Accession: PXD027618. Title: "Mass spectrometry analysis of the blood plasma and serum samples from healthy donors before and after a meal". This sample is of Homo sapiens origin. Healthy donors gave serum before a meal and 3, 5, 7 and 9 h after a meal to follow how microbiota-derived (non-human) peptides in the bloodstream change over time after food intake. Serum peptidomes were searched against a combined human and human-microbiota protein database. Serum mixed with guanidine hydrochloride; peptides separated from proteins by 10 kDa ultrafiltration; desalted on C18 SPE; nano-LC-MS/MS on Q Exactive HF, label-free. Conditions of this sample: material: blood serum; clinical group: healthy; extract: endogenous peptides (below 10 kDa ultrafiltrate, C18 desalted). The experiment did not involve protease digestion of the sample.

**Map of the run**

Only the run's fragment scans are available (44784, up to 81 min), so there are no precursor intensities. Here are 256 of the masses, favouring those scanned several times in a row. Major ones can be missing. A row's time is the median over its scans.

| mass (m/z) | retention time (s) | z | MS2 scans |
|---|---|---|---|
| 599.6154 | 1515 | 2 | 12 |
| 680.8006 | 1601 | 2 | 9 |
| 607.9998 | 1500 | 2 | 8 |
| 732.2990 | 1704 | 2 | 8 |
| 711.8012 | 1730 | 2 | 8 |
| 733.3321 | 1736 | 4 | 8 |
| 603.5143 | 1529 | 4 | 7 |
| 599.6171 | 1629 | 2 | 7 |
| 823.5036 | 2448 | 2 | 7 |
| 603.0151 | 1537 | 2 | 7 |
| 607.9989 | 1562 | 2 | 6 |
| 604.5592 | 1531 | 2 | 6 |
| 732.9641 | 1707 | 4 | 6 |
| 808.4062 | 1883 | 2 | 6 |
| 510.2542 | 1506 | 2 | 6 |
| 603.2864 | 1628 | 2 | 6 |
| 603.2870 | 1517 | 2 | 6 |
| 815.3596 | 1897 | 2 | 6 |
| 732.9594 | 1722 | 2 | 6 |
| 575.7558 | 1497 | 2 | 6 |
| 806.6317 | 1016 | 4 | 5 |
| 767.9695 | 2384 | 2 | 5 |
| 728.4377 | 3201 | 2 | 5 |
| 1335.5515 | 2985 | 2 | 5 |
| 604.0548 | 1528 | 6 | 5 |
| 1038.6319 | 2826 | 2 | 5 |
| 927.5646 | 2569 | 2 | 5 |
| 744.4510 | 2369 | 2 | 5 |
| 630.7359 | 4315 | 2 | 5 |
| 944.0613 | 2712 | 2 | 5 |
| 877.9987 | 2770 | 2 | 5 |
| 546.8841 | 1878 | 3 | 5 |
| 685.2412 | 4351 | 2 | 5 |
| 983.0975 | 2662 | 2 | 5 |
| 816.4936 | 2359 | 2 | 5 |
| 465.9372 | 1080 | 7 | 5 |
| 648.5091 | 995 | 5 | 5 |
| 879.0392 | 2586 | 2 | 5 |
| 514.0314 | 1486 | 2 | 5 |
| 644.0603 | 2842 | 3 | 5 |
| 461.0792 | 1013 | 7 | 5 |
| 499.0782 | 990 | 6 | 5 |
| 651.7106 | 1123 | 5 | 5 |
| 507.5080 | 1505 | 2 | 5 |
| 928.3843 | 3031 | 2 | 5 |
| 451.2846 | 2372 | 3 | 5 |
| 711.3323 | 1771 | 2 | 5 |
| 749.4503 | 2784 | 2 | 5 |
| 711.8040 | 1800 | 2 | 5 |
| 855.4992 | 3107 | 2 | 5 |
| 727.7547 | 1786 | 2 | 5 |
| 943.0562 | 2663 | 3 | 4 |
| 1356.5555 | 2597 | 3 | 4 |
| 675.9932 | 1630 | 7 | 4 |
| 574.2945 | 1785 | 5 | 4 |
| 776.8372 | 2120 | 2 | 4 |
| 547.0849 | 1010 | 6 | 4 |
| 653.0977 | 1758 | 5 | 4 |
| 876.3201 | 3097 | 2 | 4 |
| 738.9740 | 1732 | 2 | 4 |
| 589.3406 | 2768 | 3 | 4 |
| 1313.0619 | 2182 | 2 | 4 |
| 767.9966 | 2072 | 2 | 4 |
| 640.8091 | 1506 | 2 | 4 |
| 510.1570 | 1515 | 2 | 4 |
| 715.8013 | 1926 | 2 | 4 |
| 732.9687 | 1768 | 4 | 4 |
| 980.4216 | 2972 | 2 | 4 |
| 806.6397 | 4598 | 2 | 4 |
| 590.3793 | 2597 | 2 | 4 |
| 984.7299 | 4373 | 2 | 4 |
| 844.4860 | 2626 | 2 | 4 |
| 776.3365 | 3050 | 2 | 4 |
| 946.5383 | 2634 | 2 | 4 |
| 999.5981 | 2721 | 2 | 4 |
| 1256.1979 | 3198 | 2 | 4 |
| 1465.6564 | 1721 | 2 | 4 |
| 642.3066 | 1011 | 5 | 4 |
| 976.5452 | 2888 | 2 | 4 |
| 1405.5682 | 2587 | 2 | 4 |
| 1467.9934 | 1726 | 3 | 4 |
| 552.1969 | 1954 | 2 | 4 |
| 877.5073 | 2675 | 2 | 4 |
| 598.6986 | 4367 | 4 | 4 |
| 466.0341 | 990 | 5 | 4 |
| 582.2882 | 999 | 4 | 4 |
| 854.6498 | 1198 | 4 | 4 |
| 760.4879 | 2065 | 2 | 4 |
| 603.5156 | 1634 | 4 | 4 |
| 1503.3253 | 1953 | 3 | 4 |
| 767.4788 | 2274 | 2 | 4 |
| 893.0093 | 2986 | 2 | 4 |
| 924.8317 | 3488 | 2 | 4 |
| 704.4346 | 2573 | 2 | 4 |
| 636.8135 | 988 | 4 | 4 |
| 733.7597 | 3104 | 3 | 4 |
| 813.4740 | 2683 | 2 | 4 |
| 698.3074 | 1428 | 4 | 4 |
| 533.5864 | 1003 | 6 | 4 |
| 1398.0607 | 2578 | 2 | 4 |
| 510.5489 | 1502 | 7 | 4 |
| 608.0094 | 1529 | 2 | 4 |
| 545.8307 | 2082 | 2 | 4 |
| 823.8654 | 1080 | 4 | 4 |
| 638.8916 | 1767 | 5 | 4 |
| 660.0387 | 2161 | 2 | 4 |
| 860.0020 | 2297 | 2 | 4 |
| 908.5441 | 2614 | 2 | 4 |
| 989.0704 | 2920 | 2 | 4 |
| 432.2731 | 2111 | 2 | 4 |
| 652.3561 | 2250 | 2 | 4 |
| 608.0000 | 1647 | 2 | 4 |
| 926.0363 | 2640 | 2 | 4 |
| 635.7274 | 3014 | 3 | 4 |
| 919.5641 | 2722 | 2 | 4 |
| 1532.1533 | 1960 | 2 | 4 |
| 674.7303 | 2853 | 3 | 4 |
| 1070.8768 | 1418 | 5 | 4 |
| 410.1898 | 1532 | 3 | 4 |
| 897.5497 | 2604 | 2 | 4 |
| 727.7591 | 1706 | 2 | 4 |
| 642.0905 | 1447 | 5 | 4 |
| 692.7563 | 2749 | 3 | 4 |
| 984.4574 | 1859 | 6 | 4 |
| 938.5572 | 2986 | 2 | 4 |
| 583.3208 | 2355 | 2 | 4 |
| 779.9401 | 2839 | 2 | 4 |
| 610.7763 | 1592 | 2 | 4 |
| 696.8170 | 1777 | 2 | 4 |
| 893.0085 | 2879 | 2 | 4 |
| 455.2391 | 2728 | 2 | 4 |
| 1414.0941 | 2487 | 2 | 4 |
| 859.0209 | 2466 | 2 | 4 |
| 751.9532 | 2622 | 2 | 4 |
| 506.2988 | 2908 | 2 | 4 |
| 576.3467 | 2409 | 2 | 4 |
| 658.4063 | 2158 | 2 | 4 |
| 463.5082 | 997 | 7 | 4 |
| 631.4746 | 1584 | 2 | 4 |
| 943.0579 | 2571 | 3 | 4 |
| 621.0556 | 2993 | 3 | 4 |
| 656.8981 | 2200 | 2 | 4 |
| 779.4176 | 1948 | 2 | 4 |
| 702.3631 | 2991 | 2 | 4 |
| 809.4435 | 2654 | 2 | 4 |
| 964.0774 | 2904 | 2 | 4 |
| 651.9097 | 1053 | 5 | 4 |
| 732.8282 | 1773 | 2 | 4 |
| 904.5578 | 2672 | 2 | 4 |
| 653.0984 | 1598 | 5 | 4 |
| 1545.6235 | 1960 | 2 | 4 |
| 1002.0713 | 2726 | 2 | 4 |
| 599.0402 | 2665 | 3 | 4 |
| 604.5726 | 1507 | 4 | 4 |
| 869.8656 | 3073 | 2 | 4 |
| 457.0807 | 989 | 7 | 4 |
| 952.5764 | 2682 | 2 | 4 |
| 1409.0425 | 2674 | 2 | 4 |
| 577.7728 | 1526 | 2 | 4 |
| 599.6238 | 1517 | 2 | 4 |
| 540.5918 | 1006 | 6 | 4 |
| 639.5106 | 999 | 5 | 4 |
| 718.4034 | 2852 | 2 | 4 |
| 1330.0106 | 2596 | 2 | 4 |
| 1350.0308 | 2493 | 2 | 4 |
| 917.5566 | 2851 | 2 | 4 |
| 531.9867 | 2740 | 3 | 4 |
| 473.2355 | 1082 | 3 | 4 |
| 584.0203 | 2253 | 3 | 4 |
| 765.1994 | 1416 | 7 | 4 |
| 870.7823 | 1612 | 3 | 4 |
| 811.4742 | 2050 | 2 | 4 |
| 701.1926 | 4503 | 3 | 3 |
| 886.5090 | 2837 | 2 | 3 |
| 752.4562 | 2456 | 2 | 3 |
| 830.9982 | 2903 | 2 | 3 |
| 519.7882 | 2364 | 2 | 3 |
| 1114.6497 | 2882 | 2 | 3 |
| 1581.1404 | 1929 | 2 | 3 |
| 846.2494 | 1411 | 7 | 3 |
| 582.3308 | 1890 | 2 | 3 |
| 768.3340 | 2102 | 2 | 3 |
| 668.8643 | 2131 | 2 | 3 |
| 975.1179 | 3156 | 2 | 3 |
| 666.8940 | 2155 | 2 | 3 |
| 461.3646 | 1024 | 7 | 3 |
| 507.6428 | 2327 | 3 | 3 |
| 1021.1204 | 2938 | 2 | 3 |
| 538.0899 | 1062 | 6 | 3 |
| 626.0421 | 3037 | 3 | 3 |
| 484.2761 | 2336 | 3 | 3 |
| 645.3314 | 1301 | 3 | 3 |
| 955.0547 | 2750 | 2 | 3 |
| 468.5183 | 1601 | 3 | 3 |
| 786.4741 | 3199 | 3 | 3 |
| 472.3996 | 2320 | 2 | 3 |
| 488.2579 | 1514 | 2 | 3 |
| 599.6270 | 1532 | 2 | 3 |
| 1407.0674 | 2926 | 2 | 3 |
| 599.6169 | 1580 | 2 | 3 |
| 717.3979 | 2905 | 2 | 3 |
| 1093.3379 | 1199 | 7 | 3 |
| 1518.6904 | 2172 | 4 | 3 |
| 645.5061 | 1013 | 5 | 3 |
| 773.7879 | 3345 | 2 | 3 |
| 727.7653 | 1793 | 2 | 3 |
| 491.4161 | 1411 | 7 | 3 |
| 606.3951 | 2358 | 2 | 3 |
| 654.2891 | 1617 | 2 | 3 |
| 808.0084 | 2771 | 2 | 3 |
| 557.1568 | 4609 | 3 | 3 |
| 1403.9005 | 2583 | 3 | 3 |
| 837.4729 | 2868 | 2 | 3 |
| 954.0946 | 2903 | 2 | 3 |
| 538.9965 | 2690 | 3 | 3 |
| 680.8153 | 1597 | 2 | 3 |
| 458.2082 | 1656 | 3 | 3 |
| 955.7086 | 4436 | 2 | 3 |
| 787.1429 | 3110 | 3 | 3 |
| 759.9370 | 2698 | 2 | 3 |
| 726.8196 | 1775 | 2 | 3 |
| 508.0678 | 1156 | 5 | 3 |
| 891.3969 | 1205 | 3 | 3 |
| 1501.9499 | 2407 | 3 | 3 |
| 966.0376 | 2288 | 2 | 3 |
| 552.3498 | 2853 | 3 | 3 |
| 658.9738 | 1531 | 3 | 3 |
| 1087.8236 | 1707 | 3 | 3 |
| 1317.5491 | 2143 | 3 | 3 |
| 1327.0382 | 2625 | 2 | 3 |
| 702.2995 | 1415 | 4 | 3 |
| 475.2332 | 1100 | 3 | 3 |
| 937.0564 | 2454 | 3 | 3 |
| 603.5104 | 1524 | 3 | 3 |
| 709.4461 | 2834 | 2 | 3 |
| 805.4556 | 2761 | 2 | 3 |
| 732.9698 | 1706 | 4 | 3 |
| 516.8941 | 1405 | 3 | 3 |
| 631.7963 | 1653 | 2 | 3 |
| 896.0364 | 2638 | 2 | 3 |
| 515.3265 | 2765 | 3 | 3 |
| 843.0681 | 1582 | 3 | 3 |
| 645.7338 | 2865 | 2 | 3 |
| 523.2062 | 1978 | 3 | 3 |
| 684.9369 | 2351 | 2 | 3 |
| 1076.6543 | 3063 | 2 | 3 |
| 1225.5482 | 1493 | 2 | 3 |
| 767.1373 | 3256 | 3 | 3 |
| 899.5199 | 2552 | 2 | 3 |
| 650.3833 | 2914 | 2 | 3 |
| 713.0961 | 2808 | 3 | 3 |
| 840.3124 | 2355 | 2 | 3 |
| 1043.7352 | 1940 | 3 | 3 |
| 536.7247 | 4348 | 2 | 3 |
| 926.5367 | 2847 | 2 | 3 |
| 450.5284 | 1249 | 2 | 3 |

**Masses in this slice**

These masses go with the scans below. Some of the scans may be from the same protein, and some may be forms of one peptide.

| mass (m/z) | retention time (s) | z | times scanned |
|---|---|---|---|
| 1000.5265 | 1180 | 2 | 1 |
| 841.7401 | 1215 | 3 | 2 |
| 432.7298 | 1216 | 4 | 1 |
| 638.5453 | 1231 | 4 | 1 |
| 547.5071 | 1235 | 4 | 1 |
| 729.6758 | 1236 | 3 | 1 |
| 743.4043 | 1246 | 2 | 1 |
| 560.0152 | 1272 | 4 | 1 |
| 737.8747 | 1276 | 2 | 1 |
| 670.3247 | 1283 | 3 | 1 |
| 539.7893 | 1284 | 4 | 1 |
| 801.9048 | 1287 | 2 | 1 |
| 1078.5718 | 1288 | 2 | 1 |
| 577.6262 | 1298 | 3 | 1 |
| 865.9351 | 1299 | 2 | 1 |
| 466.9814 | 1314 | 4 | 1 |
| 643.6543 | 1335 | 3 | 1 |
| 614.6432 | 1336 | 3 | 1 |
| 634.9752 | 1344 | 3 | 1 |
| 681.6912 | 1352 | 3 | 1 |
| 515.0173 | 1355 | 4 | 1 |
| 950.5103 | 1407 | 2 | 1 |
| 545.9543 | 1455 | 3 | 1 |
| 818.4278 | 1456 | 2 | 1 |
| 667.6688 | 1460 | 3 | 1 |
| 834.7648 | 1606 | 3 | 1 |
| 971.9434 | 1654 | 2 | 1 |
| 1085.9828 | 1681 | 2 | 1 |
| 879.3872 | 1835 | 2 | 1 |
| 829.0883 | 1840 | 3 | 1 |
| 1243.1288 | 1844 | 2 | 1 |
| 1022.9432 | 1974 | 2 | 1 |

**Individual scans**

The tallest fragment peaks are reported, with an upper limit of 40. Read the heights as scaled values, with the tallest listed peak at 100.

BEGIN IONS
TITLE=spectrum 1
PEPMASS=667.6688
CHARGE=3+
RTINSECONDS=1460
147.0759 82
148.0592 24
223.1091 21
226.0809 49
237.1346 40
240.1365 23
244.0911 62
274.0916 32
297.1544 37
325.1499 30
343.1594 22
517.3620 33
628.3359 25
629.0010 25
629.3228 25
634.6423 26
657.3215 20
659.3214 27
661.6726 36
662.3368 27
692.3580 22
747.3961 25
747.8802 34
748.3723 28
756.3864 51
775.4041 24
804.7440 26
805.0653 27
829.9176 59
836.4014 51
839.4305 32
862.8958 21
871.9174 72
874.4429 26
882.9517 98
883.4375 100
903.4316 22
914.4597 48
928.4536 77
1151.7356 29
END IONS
Assignments: y1 148.06, y6 775.40, y11(2+) 692.36, y12(2+) 756.39, y13(2+) 829.92, b2 244.09, b3 343.16, y12-NH3(2+) 747.88, b2-H2O 226.08, b3-H2O 325.15
Top candidate: ENVFQEHQTLKEKELE
Est. probability: 90%
Other contenders: -

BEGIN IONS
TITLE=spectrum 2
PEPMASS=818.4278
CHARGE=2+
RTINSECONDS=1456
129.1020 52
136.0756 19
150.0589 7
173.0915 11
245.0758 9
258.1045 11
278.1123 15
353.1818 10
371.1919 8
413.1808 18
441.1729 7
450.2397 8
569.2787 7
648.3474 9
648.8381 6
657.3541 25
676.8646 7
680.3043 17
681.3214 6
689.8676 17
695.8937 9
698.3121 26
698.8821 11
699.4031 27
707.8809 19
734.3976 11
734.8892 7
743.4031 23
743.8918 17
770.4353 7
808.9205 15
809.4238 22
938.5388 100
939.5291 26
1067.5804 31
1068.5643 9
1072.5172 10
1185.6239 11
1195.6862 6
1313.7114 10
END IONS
Assignments: y6 699.40, y9 938.54, y10 1067.58, y11 1195.69, b3 278.11, b4 441.17, b5 569.28, b6 698.31, b6-H2O 680.30, a4 413.18, prec-H2O(2+) 809.42, Imm-Y 136.08
Top candidate: YGGYKEPAAPVSIQR
Est. probability: 90%
Other contenders: -

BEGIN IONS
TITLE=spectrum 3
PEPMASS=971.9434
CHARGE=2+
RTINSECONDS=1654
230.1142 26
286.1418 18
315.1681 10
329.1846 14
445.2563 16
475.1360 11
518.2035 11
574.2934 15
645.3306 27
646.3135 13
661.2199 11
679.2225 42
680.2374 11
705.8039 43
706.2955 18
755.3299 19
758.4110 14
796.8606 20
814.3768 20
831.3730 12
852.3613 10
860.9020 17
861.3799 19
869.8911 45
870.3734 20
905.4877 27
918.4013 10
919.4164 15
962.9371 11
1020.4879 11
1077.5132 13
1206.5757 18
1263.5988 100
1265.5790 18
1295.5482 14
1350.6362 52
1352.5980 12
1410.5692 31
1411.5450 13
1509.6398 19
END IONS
Assignments: b4 518.20, b7 831.37, b8 918.40, b11 1295.55, b12 1410.57, b12(2+) 705.80, b13 1509.64, b13(2+) 755.33, b15(2+) 869.89, b16(2+) 919.42, y3-H2O 315.17, b14-H2O(2+) 796.86, b15-NH3(2+) 861.38, prec-H2O(2+) 962.94
Top candidate: DRMDKNASTFEDVTQVS
Est. probability: 99%
Other contenders: -

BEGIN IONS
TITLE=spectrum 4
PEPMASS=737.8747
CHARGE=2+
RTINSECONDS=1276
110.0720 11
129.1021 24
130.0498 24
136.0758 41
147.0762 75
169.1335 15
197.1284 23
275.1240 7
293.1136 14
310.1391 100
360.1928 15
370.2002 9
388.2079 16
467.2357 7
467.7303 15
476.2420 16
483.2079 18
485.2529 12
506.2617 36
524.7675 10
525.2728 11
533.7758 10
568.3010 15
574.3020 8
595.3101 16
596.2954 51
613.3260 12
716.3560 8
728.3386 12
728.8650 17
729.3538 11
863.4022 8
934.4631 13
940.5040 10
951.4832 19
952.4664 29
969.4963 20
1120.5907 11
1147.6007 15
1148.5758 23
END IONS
Assignments: y1 147.08, y2 310.14, y4 506.26, b5 613.33, b9 969.50, b9(2+) 485.25, b10(2+) 533.78, y1-NH3 130.05, y2-NH3 293.11, b4-NH3 483.21, b5-H2O 595.31, b5-NH3 596.30, b9-H2O 951.48, b9-NH3 952.47, b9-H2O(2+) 476.24, b10-H2O(2+) 524.77, b11-H2O 1147.60, b11-NH3 1148.58, b11-H2O(2+) 574.30, prec-H2O(2+) 728.87, prec-NH3(2+) 729.35, int PV-CO 169.13, int PV 197.13, int HH 275.12, int PVY 360.19, int HHI 388.21, Imm-H 110.07, Imm-Y 136.08, b10-H2O(2+)+i 525.27
Top candidate: QPHHIPTSAPVYQ
Est. probability: 90%
Other contenders: -

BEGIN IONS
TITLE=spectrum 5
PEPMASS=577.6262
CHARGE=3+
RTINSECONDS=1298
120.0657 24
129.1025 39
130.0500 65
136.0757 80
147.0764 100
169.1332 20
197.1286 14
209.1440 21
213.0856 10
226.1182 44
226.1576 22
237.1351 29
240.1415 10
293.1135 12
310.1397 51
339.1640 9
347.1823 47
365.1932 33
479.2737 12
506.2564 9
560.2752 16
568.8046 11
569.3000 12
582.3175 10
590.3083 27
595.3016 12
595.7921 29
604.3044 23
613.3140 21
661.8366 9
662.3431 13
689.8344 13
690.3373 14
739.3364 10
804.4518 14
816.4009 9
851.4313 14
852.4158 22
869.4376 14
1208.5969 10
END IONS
Compared with scan 4, this peptide measures about 256.12 Da heavier. The peaks in common include scan 4's y1, y2 and y4. Shifted by that mass, divided by the ion's charge: that scan's b5 to 869.44 (b7 here), b9(2+) to 613.31 (b11(2+) here), b10(2+) to 661.84 (b12(2+) here).
Assignments: y1 147.08, y2 310.14, y4 506.26, b7 869.44, b11(2+) 613.31, b12(2+) 661.84, y1-NH3 130.05, y2-NH3 293.11, y5-NH3 560.28, b6-NH3 739.34, b7-H2O 851.43, b7-NH3 852.42, b11-NH3 1208.60, b11-H2O(2+) 604.30, int PV-CO 169.13, int PV 197.13, int QP 226.12, int PHHIP 582.32, Imm-Y 136.08, b12(2+)+i 662.34
Top candidate: QQQPHHIPTSAPVYQ
Est. probability: 90%
Other contenders: -

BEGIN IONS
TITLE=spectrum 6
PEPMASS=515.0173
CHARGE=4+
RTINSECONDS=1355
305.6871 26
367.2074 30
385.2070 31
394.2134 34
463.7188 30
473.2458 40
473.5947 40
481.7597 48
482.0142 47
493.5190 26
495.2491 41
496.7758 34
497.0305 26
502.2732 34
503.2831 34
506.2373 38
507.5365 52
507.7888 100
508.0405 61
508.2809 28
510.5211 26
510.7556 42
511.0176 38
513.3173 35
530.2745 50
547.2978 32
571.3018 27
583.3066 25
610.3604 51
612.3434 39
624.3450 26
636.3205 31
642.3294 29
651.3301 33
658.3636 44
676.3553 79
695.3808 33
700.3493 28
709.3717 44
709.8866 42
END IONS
Assignments: y5 495.25, y10(2+) 571.30, y12(2+) 700.35, b3 367.21, b4 530.27, b5 658.36, b6(2+) 394.21, b14(3+) 583.31, b16(3+) 651.33, b6-H2O(2+) 385.21, a4 502.27, prec-H2O(4+) 510.52, prec-NH3(4+) 510.76
Top candidate: (pyro)-QVRYKEEFEKNKGKGFS
Est. probability: 99%
Other contenders: -

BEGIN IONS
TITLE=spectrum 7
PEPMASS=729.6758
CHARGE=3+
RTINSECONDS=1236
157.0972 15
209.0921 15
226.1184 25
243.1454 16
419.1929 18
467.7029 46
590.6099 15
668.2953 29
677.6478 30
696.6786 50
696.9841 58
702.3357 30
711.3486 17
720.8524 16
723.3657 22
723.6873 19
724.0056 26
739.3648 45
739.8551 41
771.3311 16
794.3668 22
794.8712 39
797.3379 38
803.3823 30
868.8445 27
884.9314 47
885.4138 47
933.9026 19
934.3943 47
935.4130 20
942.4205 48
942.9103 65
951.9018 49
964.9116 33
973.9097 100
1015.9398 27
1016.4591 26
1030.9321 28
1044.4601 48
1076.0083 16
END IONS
Assignments: y5 668.30, y6 797.34, y7 934.39, y7(2+) 467.70, y12(2+) 739.36, y13(2+) 803.38, y14(2+) 884.93, y15(2+) 942.42, y16(3+) 677.65, y17(2+) 1044.46, b2 157.10, b4 419.19, y11-NH3(2+) 702.34, y13-H2O(2+) 794.37, y15-NH3(2+) 933.90, b14-H2O(2+) 794.87, prec-NH3(3+) 724.01
Top candidate: VGFDYQGKTEKHESQRDY
Est. probability: 99%
Other contenders: -

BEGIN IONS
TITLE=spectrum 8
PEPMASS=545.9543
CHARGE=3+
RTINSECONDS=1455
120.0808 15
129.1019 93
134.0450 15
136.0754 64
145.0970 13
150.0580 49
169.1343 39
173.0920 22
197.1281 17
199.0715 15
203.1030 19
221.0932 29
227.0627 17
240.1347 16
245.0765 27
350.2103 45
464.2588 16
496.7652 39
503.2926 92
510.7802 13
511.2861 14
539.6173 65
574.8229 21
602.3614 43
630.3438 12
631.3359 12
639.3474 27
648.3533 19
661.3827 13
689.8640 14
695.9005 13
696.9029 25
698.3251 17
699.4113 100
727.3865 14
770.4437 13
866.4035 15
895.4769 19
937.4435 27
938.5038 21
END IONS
Assignments: y4 503.29, y5 602.36, y6 699.41, y6(2+) 350.21, y7 770.44, b2 221.09, b6 698.33, b8 866.40, b9 937.44, int PAA 240.13, Imm-Y 136.08
Top candidate: YGGYKEPAAPVSIQR
Est. probability: 90%
Other contenders: -

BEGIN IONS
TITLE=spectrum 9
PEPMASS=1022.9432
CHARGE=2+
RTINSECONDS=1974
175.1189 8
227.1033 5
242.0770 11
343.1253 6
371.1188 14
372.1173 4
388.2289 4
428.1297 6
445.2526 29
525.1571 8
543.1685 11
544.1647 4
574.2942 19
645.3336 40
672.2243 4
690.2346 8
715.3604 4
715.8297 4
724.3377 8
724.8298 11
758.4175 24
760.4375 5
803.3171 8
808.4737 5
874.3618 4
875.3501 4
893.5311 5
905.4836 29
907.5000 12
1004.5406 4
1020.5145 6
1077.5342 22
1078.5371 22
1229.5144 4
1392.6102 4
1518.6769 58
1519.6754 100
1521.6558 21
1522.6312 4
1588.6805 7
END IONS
Assignments: y11 1229.51, y14 1588.68
Top candidate: TEPEPVYSMEAADYREAS
Est. probability: 60%
Other contenders: -

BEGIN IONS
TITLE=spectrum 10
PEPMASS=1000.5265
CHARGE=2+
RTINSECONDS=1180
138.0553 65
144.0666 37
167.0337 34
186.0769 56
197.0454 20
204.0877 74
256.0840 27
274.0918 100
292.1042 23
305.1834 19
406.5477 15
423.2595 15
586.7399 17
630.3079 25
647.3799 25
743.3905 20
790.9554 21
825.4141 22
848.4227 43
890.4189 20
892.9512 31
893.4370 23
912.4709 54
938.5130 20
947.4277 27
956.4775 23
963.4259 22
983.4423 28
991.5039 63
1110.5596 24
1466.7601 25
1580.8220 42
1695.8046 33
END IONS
Assignments: y3 305.18, y13 1466.76, y17(2+) 892.95, b8 825.41, b11 1110.56, b15 1580.82, b16(2+) 848.42, b17(2+) 912.47, prec-H2O(2+) 991.50
Top candidate: SKGFGGKYGIDKDKVDKSA
Est. probability: 90%
Other contenders: -

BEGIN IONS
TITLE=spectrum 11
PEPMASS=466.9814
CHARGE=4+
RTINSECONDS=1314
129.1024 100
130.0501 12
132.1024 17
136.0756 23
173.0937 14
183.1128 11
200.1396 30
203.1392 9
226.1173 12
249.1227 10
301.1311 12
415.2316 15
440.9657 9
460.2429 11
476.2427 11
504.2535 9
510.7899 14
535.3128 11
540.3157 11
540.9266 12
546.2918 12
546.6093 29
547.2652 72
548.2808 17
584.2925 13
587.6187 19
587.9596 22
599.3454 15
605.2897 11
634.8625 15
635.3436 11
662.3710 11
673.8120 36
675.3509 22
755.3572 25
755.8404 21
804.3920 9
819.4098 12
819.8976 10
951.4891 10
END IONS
Assignments: y2 173.09, y4 460.24, y5 547.27, y6 675.35, y7 804.39, y8 951.49, y8(2+) 476.24, y10(2+) 605.29, y11(2+) 673.81, y12(2+) 755.36, y13(2+) 819.41, y13(3+) 546.61, y14(3+) 584.29, a2 200.14, Imm-Y 136.08
Top candidate: NIKYHEEFEKSRMGP
Est. probability: 99%
Other contenders: -

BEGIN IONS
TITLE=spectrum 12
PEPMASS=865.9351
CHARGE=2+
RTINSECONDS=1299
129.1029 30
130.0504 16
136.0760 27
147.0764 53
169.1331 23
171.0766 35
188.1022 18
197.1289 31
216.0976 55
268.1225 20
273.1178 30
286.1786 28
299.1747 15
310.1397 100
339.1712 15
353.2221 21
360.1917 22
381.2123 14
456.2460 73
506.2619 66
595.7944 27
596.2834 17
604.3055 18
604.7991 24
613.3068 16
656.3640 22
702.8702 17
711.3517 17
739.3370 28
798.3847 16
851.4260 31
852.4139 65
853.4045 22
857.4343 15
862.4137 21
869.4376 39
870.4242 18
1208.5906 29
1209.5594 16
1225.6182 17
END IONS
The same neutral mass as scan 5, at another charge and at about the same time. Shared peaks include that scan's b7, b11(2+), y1, y2 and y4.
Assignments: y1 147.08, y2 310.14, y4 506.26, b7 869.44, b11 1225.62, b11(2+) 613.31, y1-NH3 130.05, b7-H2O 851.43, b7-NH3 852.41, b11-NH3 1208.59, b11-H2O(2+) 604.31, b11-NH3(2+) 604.80, int PV-CO 169.13, int PV 197.13, int PVY 360.19, Imm-Y 136.08
Top candidate: QQQPHHIPTSAPVYQ
Est. probability: 90%
Other contenders: -

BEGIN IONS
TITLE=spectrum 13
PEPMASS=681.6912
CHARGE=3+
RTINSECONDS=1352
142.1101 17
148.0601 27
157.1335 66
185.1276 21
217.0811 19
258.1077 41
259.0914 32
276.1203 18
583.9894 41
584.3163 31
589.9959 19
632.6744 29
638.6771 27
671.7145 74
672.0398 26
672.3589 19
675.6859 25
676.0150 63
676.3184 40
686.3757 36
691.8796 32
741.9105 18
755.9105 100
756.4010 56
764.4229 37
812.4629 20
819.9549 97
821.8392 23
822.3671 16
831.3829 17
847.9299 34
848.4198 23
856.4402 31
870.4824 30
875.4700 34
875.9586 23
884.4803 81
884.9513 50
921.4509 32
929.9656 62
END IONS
Assignments: y1 148.06, y2 276.12, y15(2+) 856.44, y16(2+) 929.97, b2 185.13, b13(2+) 691.88, b14(2+) 755.91, b15(2+) 819.95, b16(2+) 884.48, y2-H2O 258.11, y2-NH3 259.09, y15-NH3(2+) 847.93, y16-NH3(2+) 921.45, b16-H2O(2+) 875.47, b16-NH3(2+) 875.96, a2 157.13, prec-H2O(3+) 675.69, prec-NH3(3+) 676.02
Top candidate: AIFGGARPREEVVQKEQE
Est. probability: 90%
Other contenders: -

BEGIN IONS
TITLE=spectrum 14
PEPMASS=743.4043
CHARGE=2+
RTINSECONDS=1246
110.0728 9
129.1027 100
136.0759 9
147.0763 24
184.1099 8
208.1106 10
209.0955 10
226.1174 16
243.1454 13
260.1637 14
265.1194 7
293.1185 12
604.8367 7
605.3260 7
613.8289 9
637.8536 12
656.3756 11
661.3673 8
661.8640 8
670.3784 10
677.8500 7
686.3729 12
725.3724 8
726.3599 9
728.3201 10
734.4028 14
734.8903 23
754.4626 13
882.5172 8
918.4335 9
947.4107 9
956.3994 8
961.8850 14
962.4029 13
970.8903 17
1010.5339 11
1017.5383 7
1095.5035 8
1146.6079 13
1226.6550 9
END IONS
Assignments: y1 147.08, y2 260.16, b6 754.46, b7 882.52, b10 1226.66, b10(2+) 613.83, b11(2+) 670.38, b10-H2O(2+) 604.84, b10-NH3(2+) 605.33, b11-H2O(2+) 661.37, b11-NH3(2+) 661.86, prec-H2O(2+) 734.40, prec-NH3(2+) 734.89
Top candidate: ENLRLKQQSELQ
Est. probability: 90%
Other contenders: -

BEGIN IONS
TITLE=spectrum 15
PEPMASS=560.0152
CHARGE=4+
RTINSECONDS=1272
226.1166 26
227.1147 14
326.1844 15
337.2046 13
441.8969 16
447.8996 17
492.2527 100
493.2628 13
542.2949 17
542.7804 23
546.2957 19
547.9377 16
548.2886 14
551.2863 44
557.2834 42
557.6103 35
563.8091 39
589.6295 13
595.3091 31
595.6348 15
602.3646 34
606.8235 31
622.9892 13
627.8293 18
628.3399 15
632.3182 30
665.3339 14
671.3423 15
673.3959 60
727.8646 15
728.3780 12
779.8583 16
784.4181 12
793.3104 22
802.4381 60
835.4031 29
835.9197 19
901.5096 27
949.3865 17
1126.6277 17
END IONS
Assignments: y6 793.31, y8 949.39, y14(2+) 779.86, b6 542.29
Top candidate: TGPKASHGYGGKFGVEQDRMD
Est. probability: 60%
Other contenders: -

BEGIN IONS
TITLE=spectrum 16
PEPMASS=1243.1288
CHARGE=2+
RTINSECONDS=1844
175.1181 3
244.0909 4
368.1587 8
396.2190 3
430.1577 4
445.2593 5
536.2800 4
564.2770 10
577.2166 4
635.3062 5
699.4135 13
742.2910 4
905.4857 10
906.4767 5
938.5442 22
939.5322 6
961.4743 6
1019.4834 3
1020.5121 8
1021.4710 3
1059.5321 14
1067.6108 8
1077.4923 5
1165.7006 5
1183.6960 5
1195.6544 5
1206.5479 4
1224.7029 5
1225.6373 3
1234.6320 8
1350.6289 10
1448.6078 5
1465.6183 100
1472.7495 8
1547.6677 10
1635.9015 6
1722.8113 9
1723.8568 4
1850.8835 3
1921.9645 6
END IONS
Assignments: y1 175.12, y6 699.41, y9 938.54, y11 1195.65, y14 1472.75, y18 1921.96, y18(2+) 961.47, y20(2+) 1059.53, b3 368.16, b5 564.28, b6 635.31, a5 536.28, prec-NH3(2+) 1234.63, int QPVA 396.22
Top candidate: (pyro)-QQQPVAQSYGGYKEPAAPVSIQR
Est. probability: 90%
Other contenders: -

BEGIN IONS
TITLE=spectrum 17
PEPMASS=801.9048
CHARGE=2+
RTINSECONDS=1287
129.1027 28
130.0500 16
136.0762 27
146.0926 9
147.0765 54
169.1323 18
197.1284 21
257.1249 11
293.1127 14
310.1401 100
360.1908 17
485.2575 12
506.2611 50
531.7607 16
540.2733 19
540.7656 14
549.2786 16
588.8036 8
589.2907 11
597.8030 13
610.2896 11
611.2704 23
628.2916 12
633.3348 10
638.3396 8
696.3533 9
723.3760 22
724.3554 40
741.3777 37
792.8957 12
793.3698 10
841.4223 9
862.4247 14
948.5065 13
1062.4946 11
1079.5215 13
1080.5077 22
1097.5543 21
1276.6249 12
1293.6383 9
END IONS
Relative to scan 4, the neutral mass is about 128.06 Da heavier. Shared peaks include that scan's y1, y2 and y4. Moved by the same mass, divided by the ion's charge: scan 4's b5 to 741.38 (b6 here), b9 to 1097.55 (b10 here), b9(2+) to 549.28 (b10(2+) here), b10(2+) to 597.80 (b11(2+) here).
Assignments: y1 147.08, y2 310.14, y4 506.26, y8 862.42, b2 257.12, b5 628.29, b6 741.38, b10 1097.55, b10(2+) 549.28, b11(2+) 597.80, y1-NH3 130.05, y2-NH3 293.11, b5-H2O 610.29, b5-NH3 611.27, b6-H2O 723.38, b6-NH3 724.36, b10-H2O(2+) 540.27, b10-NH3(2+) 540.77, b11-H2O(2+) 588.80, b11-NH3(2+) 589.29, b12-H2O(2+) 638.34, prec-H2O(2+) 792.90, int PV-CO 169.13, int PV 197.13, int PVY 360.19, Imm-Y 136.08
Top candidate: QQPHHIPTSAPVYQ
Est. probability: 99%
Other contenders: -

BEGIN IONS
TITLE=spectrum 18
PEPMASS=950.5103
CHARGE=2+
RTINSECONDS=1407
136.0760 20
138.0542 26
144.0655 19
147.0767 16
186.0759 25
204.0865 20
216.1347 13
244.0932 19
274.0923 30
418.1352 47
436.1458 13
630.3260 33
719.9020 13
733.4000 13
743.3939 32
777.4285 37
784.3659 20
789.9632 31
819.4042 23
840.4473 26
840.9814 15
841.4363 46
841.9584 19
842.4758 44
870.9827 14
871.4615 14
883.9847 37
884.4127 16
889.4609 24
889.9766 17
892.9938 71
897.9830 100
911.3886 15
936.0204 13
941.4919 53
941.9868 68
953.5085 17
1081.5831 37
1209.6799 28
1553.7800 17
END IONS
Assignments: y14(2+) 842.48, y15(2+) 892.99, b8 953.51, b9 1081.58, b10 1209.68, b12(2+) 719.90, b13(2+) 777.43, b14(2+) 841.44, b15(2+) 897.98, y15-H2O(2+) 883.98, b15-NH3(2+) 889.46, prec-H2O(2+) 941.49, prec-NH3(2+) 941.99, int QD 244.09
Top candidate: DTPELQRIKKTQDQIS
Est. probability: 99%
Other contenders: -

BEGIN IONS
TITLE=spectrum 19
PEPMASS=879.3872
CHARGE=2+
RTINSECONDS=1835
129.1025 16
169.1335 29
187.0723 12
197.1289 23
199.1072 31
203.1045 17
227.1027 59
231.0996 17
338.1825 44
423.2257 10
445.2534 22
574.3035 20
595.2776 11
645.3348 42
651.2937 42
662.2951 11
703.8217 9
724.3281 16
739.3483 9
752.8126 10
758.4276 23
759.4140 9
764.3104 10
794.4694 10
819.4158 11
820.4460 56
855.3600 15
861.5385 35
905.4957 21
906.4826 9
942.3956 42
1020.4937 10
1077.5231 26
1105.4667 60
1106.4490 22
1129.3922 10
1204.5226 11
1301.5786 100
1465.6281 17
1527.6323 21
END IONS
Assignments: y2 338.18, y5 595.28, y6 724.33, y7 855.36, y8 942.40, y9 1105.47, y10 1204.52, y11 1301.58, y11(2+) 651.29, b2 231.10, a2 203.10, int PEPV 423.23
Top candidate: TEPEPVYSMEAADYR
Est. probability: 99%
Other contenders: -

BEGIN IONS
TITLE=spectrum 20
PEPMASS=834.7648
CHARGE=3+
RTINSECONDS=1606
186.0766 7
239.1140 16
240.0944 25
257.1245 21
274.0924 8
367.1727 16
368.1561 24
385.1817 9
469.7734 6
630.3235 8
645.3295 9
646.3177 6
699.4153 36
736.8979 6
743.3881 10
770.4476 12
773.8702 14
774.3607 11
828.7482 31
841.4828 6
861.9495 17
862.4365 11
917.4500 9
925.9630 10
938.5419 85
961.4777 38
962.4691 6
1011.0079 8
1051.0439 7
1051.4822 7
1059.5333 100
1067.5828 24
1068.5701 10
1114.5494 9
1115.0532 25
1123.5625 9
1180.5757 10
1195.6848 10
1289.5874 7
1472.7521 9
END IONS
Against scan 16, the neutral mass is about 17.03 Da heavier. Recurring here: that scan's y6, y9, y18(2+) and y20(2+). Shifted by that mass: that scan's b3 to 385.18.
Assignments: y6 699.42, y7 770.45, y8 841.48, y9 938.54, y9(2+) 469.77, y10 1067.58, y11 1195.68, y14(2+) 736.90, y16(2+) 861.95, y17(2+) 925.96, y18(2+) 961.48, y19(2+) 1011.01, y20(2+) 1059.53, y21(2+) 1123.56, b2 257.12, b3 385.18, y17-NH3(2+) 917.45, y20-NH3(2+) 1051.04, y21-NH3(2+) 1115.05, b2-H2O 239.11, b2-NH3 240.09, b3-H2O 367.17, b3-NH3 368.16, b12-H2O 1289.59, b14-H2O(2+) 773.87, b14-NH3(2+) 774.36, prec-H2O(3+) 828.75, int PVAQSY 646.32
Top candidate: QQQPVAQSYGGYKEPAAPVSIQR
Est. probability: 99%
Other contenders: -

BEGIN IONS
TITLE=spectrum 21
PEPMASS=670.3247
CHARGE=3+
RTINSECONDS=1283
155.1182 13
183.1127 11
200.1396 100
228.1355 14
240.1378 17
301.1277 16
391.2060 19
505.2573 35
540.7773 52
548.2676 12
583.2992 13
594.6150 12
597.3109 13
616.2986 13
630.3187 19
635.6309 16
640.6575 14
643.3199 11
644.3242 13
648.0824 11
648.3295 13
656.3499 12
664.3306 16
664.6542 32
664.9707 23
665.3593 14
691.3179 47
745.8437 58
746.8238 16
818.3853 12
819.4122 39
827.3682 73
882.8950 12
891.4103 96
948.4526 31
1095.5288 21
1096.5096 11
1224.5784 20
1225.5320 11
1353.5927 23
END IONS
Relative to scan 11, this peptide measures about 144.06 Da heavier. Moved by the same mass, divided by the ion's charge: that scan's y5 to 691.32 (y7 here), y6 to 819.41 (y8 here), y7 to 948.45 (y9 here), y8 to 1095.53 (y10 here), y8(2+) to 548.27 (y10(2+) here).
Assignments: y7 691.32, y8 819.41, y9 948.45, y10 1095.53, y10(2+) 548.27, y11 1224.58, y12 1353.59, y13(2+) 745.84, y14(2+) 827.37, y15(2+) 891.41, y15(3+) 594.62, b2 228.14, b5 656.35, y15-NH3(2+) 882.90, a2 200.14, prec-H2O(3+) 664.33, prec-NH3(3+) 664.65, int YH 301.13
Top candidate: NIKYHEEFEKSRMGPSG
Est. probability: 99%
Other contenders: -

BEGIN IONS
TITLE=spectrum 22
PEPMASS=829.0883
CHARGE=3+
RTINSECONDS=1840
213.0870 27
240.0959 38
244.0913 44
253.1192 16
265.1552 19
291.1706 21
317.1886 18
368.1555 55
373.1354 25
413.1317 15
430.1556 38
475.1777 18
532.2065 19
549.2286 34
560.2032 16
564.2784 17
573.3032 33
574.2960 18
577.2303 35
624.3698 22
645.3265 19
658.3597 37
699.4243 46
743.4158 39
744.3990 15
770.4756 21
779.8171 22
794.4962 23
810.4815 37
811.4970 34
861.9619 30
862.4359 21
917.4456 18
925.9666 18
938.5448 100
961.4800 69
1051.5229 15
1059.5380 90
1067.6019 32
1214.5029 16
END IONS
The same neutral mass as scan 16, at another charge and at about the same time. Shared peaks include that scan's b3, b5, y6, y9, y18(2+) and y20(2+).
Assignments: y6 699.42, y9 938.54, y10 1067.60, y17(2+) 925.97, y18(2+) 961.48, y20(2+) 1059.54, b2 240.10, b3 368.16, b5 564.28, y17-NH3(2+) 917.45
Top candidate: (pyro)-QQQPVAQSYGGYKEPAAPVSIQR
Est. probability: 90%
Other contenders: -

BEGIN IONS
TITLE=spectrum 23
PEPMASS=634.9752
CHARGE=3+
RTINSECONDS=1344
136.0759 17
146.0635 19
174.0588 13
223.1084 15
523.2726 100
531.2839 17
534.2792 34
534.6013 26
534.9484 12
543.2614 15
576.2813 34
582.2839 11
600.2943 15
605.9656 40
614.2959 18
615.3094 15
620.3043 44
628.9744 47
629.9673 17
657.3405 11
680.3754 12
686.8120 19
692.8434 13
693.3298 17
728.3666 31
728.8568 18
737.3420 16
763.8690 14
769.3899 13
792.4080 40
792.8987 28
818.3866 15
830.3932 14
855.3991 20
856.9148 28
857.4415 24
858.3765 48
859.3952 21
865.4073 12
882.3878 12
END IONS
Assignments: y5 531.28, y8 818.39, y10(2+) 523.27, y16(3+) 534.28, b1 174.06, b8 858.38, b10(2+) 543.26, b13(2+) 686.81, b14(2+) 737.34, y12-NH3(2+) 657.34, y13-NH3(2+) 692.84, y14-NH3(2+) 728.37, y16-NH3(2+) 792.41, y17-NH3(2+) 856.91, b16-NH3(2+) 855.40, a1 146.06, prec-H2O(3+) 628.97
Top candidate: (ac)-MEGAAAREARGTETPRAS
Est. probability: 90%
Other contenders: -

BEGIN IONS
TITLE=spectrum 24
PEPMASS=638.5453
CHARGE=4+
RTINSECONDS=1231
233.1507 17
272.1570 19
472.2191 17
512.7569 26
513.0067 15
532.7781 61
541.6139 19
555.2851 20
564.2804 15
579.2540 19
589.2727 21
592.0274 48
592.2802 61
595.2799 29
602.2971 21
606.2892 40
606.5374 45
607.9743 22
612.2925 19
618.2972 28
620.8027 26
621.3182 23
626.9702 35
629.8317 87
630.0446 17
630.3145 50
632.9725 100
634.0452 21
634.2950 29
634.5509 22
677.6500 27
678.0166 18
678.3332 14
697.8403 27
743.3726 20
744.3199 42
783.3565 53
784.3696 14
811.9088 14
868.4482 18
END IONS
Assignments: y9(2+) 532.78, y12(2+) 697.84, y15(3+) 607.97, b10(2+) 579.25, b13(2+) 744.32, prec-H2O(4+) 634.05, prec-NH3(4+) 634.30, prec-NH3(4+)+i 634.55
Top candidate: GEGMEPERRDSQDGSSYRRPLE
Est. probability: 60%
Other contenders: -

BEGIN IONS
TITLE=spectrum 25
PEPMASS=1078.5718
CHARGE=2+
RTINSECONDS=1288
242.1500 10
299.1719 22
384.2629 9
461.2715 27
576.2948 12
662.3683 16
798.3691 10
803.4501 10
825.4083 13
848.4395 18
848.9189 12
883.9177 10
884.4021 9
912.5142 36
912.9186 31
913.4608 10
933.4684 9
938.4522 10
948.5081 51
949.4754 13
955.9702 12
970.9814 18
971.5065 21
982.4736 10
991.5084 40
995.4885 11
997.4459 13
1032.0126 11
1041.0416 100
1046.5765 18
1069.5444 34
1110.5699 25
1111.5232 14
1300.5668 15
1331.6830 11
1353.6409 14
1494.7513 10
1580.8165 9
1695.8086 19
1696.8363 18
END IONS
Relative to scan 10, this peptide measures about 156.09 Da heavier. The peaks in common include that scan's b8, b11, b15 and b16(2+). Moved by the same mass, divided by the ion's charge: that scan's y3 to 461.27 (y5 here), y17(2+) to 970.98 (y19(2+) here).
Assignments: y5 461.27, y6 576.29, y8 803.45, y10 1046.58, y13 1331.68, y14 1494.75, y19(2+) 970.98, b7 662.37, b8 825.41, b11 1110.57, b15 1580.82, b16(2+) 848.44, b19(2+) 991.51, b20(2+) 1041.04, y18-H2O(2+) 933.47, prec-H2O(2+) 1069.54
Top candidate: SKGFGGKYGIDKDKVDKSAVG
Est. probability: 90%
Other contenders: -

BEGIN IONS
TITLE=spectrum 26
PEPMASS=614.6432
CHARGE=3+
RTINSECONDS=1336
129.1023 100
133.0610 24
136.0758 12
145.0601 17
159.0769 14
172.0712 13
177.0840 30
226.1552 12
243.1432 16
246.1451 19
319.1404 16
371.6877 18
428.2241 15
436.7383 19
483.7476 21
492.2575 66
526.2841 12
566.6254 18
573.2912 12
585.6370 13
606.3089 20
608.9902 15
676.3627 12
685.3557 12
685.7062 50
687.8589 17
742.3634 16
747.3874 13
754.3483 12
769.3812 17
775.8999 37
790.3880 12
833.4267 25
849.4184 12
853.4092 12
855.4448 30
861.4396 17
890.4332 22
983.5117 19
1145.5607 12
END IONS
Assignments: y2 177.08, y8 861.44, y11(2+) 573.29, y14(2+) 747.39, y15(2+) 775.90, y16(2+) 849.42, y16(3+) 566.63, b2 145.06, b8 754.35, b9 853.41, b15(2+) 769.38, b16(2+) 833.43, y2-H2O 159.08, int GGK 243.14, int GFGG 319.14, Imm-Y 136.08
Top candidate: SGFGGKYGVQADRVDKSA
Est. probability: 99%
Other contenders: -

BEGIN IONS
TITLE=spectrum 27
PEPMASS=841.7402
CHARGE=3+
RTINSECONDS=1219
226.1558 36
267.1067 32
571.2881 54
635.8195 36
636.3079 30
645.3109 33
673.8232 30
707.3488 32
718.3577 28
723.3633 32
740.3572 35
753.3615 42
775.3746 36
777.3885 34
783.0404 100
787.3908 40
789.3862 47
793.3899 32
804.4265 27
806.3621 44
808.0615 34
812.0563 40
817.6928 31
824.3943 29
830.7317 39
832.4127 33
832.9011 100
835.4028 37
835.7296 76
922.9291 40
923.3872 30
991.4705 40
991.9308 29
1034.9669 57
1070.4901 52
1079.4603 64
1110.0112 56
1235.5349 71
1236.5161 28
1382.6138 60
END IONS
Assignments: y6 707.35, y9 1079.46, y12 1382.61, y17(2+) 922.93, y18(2+) 991.47, y19(2+) 1034.97, y20(2+) 1070.49, b12(2+) 571.29, b16(2+) 787.39, b21(2+) 1110.01, y14-H2O(2+) 775.37, b8-H2O 718.36, b13-H2O(2+) 635.82, b13-NH3(2+) 636.31, prec-H2O(3+) 835.73, int PK 226.16
Top candidate: TGPKASHGYGGKFGVEQDRMDKSA
Est. probability: 90%
Other contenders: -

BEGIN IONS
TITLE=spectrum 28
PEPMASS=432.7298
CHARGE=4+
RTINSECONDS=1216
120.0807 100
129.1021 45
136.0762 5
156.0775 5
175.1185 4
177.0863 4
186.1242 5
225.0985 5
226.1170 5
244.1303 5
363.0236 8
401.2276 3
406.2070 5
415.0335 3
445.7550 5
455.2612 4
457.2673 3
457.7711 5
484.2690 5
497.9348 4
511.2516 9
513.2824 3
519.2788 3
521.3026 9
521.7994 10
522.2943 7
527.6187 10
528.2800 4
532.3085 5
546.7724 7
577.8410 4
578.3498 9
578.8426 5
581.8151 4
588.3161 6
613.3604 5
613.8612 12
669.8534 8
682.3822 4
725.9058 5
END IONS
Assignments: y2 177.09, y5 519.28, y8(2+) 445.76, y11(2+) 588.32, y12(2+) 669.85, y15(3+) 527.62, Imm-F 120.08, Imm-Y 136.08
Top candidate: FGGKYGIDKDKVDKSA
Est. probability: 90%
Other contenders: -

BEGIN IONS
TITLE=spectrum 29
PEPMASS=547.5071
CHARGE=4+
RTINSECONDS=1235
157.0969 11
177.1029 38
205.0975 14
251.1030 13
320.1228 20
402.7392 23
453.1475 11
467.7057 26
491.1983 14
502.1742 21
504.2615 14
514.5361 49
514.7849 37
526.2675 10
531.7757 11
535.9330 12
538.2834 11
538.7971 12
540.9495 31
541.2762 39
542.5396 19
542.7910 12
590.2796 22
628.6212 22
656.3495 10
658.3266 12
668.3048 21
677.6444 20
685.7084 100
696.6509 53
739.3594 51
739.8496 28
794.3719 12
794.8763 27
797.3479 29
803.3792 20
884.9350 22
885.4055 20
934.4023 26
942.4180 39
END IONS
The same neutral mass as scan 7, at another charge and at about the same time. Shared peaks include scan 7's y5, y6, y7, y7(2+), y12(2+), y13(2+), y15(2+) and y16(3+).
Assignments: y5 668.30, y6 797.35, y7 934.40, y7(2+) 467.71, y12(2+) 739.36, y13(2+) 803.38, y13(3+) 535.93, y14(3+) 590.28, y15(2+) 942.42, y15(3+) 628.62, y16(3+) 677.64, y17(3+) 696.65, b2 157.10, y13-H2O(2+) 794.37, b14-H2O(2+) 794.88, int GFD 320.12
Top candidate: VGFDYQGKTEKHESQRDY
Est. probability: 99%
Other contenders: -

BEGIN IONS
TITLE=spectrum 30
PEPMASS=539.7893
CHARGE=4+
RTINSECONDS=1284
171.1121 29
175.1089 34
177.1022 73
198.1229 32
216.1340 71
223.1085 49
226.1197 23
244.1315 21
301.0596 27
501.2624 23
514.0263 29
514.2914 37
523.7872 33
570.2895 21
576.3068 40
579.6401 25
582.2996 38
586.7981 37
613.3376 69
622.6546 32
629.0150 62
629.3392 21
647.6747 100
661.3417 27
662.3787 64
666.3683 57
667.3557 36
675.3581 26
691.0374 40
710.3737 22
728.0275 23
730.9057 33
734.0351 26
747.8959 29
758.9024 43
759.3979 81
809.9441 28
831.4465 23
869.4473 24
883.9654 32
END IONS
Assignments: y2 175.11, y6 576.31, y7 675.36, y10(2+) 523.79, y13(2+) 666.37, y14(2+) 747.90, y17(3+) 579.64, y19(3+) 647.67, b2 216.13, b19(3+) 661.34, y12-NH3(2+) 629.34, y16-H2O(2+) 831.45, b2-H2O 198.12
Top candidate: SKGFGGKYGIDKDKVDKSAVG
Est. probability: 90%
Other contenders: -

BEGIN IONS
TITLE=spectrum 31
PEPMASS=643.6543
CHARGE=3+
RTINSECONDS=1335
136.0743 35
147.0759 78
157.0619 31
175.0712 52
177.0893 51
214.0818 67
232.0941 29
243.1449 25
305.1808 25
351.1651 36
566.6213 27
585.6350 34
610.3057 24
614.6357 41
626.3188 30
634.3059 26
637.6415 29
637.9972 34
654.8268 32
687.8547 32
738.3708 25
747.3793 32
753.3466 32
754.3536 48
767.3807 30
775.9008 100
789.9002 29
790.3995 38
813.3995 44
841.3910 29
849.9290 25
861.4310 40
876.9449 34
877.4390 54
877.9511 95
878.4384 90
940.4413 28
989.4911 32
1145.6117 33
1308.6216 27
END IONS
Compared with scan 26, the neutral mass is about 87.03 Da heavier. Shared peaks include scan 26's y2, y8, y14(2+), y15(2+) and y16(3+). Shifted by that mass, divided by the ion's charge: that scan's b2 to 232.09 (b3 here), b8 to 841.39 (b9 here), b9 to 940.44 (b10 here), b16(2+) to 876.94 (b17(2+) here).
Assignments: y2 177.09, y3 305.18, y7 790.40, y8 861.43, y9 989.49, y11 1145.61, y12(2+) 654.83, y14(2+) 747.38, y15(2+) 775.90, y16(3+) 566.62, y17(2+) 877.95, y17(3+) 585.64, b2 175.07, b3 232.09, b9 841.39, b10 940.44, b17(2+) 876.94, y14-H2O(2+) 738.37, y15-NH3(2+) 767.38, b2-H2O 157.06, b3-H2O 214.08, a2 147.08, prec-H2O(3+) 637.64, int GGK 243.14, Imm-Y 136.07, b17(2+)+i 877.44
Top candidate: SSGFGGKYGVQADRVDKSA
Est. probability: 99%
Other contenders: -

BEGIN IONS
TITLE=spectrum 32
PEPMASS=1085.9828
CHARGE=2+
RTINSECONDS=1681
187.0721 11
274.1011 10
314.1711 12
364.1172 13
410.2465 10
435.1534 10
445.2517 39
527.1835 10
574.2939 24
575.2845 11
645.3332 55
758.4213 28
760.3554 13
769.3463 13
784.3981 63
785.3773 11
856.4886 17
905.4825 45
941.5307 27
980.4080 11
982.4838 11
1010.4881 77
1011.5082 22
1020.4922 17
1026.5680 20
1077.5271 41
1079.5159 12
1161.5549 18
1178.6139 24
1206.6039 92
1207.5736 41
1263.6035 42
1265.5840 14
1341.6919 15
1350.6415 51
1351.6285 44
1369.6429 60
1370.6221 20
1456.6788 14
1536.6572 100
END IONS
Assignments: b4 410.25, b8 784.40, b10 1010.49, b12 1206.60, b13 1369.64, b14 1456.68, a10 982.48, a12 1178.61, int SM(ox)E 364.12, int SM(ox)EA 435.15
Top candidate: RGPVSGTEPEPVYSM(ox)EAADY
Est. probability: 90%
Other contenders: -

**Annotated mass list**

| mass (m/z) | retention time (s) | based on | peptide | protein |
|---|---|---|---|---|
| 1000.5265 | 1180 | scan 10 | SKGFGGKYGIDKDKVDKSA | CTTN |
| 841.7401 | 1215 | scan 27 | TGPKASHGYGGKFGVEQDRMDKSA | CTTN |
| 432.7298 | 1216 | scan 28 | FGGKYGIDKDKVDKSA | CTTN |
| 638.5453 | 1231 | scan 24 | GEGMEPERRDSQDGSSYRRPLE (uncertain) | LASP1, if the peptide is right |
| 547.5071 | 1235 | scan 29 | VGFDYQGKTEKHESQRDY | CTTN |
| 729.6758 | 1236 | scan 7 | VGFDYQGKTEKHESQRDY | CTTN |
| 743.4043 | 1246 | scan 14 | ENLRLKQQSELQ | LASP1 |
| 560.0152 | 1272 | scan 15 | TGPKASHGYGGKFGVEQDRMD (uncertain) | CTTN, if the peptide is right |
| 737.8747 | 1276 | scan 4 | QPHHIPTSAPVYQ | LASP1 |
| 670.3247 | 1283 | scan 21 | NIKYHEEFEKSRMGPSG | LASP1 |
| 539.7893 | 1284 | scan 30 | SKGFGGKYGIDKDKVDKSAVG | CTTN |
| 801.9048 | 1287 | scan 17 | QQPHHIPTSAPVYQ | LASP1 |
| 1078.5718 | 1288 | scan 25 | SKGFGGKYGIDKDKVDKSAVG | CTTN |
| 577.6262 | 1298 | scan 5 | QQQPHHIPTSAPVYQ | LASP1 |
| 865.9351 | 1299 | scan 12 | QQQPHHIPTSAPVYQ | LASP1 |
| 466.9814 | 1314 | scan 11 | NIKYHEEFEKSRMGP | LASP1 |
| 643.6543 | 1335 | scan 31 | SSGFGGKYGVQADRVDKSA | CTTN |
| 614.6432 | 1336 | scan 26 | SGFGGKYGVQADRVDKSA | CTTN |
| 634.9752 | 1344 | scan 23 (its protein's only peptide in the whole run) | (ac)-MEGAAAREARGTETPRAS | GIPC3 (rests on one peptide) |
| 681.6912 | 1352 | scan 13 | AIFGGARPREEVVQKEQE | EIF4H |
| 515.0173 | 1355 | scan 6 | (pyro)-QVRYKEEFEKNKGKGFS | LASP1 |
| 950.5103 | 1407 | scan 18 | DTPELQRIKKTQDQIS | LASP1 |
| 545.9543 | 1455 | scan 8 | YGGYKEPAAPVSIQR | LASP1 |
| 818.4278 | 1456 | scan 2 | YGGYKEPAAPVSIQR | LASP1 |
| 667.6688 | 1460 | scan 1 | ENVFQEHQTLKEKELE | CTTN |
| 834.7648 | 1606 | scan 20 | QQQPVAQSYGGYKEPAAPVSIQR | LASP1 |
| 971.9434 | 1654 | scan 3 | DRMDKNASTFEDVTQVS | CTTN |
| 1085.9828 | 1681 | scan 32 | RGPVSGTEPEPVYSM(ox)EAADY | CTTN |
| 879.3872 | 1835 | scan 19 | TEPEPVYSMEAADYR | CTTN |
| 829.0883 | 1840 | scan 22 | (pyro)-QQQPVAQSYGGYKEPAAPVSIQR | LASP1 |
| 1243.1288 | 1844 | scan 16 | (pyro)-QQQPVAQSYGGYKEPAAPVSIQR | LASP1 |
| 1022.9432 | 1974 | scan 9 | TEPEPVYSMEAADYREAS (uncertain) | CTTN, if the peptide is right |

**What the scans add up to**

- Scans 1, 3, 7, 10, 19, 25, 26, 27, 28, 29, 30, 31 and 32: 11 peptides of Src substrate cortactin (CTTN, Q14247). These scans cover residues 60-99, 155-212, 315-331 and 434-454 of its 550 residues. Scans 9 and 15 may belong here too.
- Scans 2, 4, 5, 6, 8, 11, 12, 14, 16, 17, 18, 20, 21 and 22: 10 peptides of LIM and SH3 domain protein 1 (LASP1, Q14847). These scans cover residues 70-81, 83-99, 103-135, 158-172 and 175-197 of its 261 residues. Scan 24 may belong here too.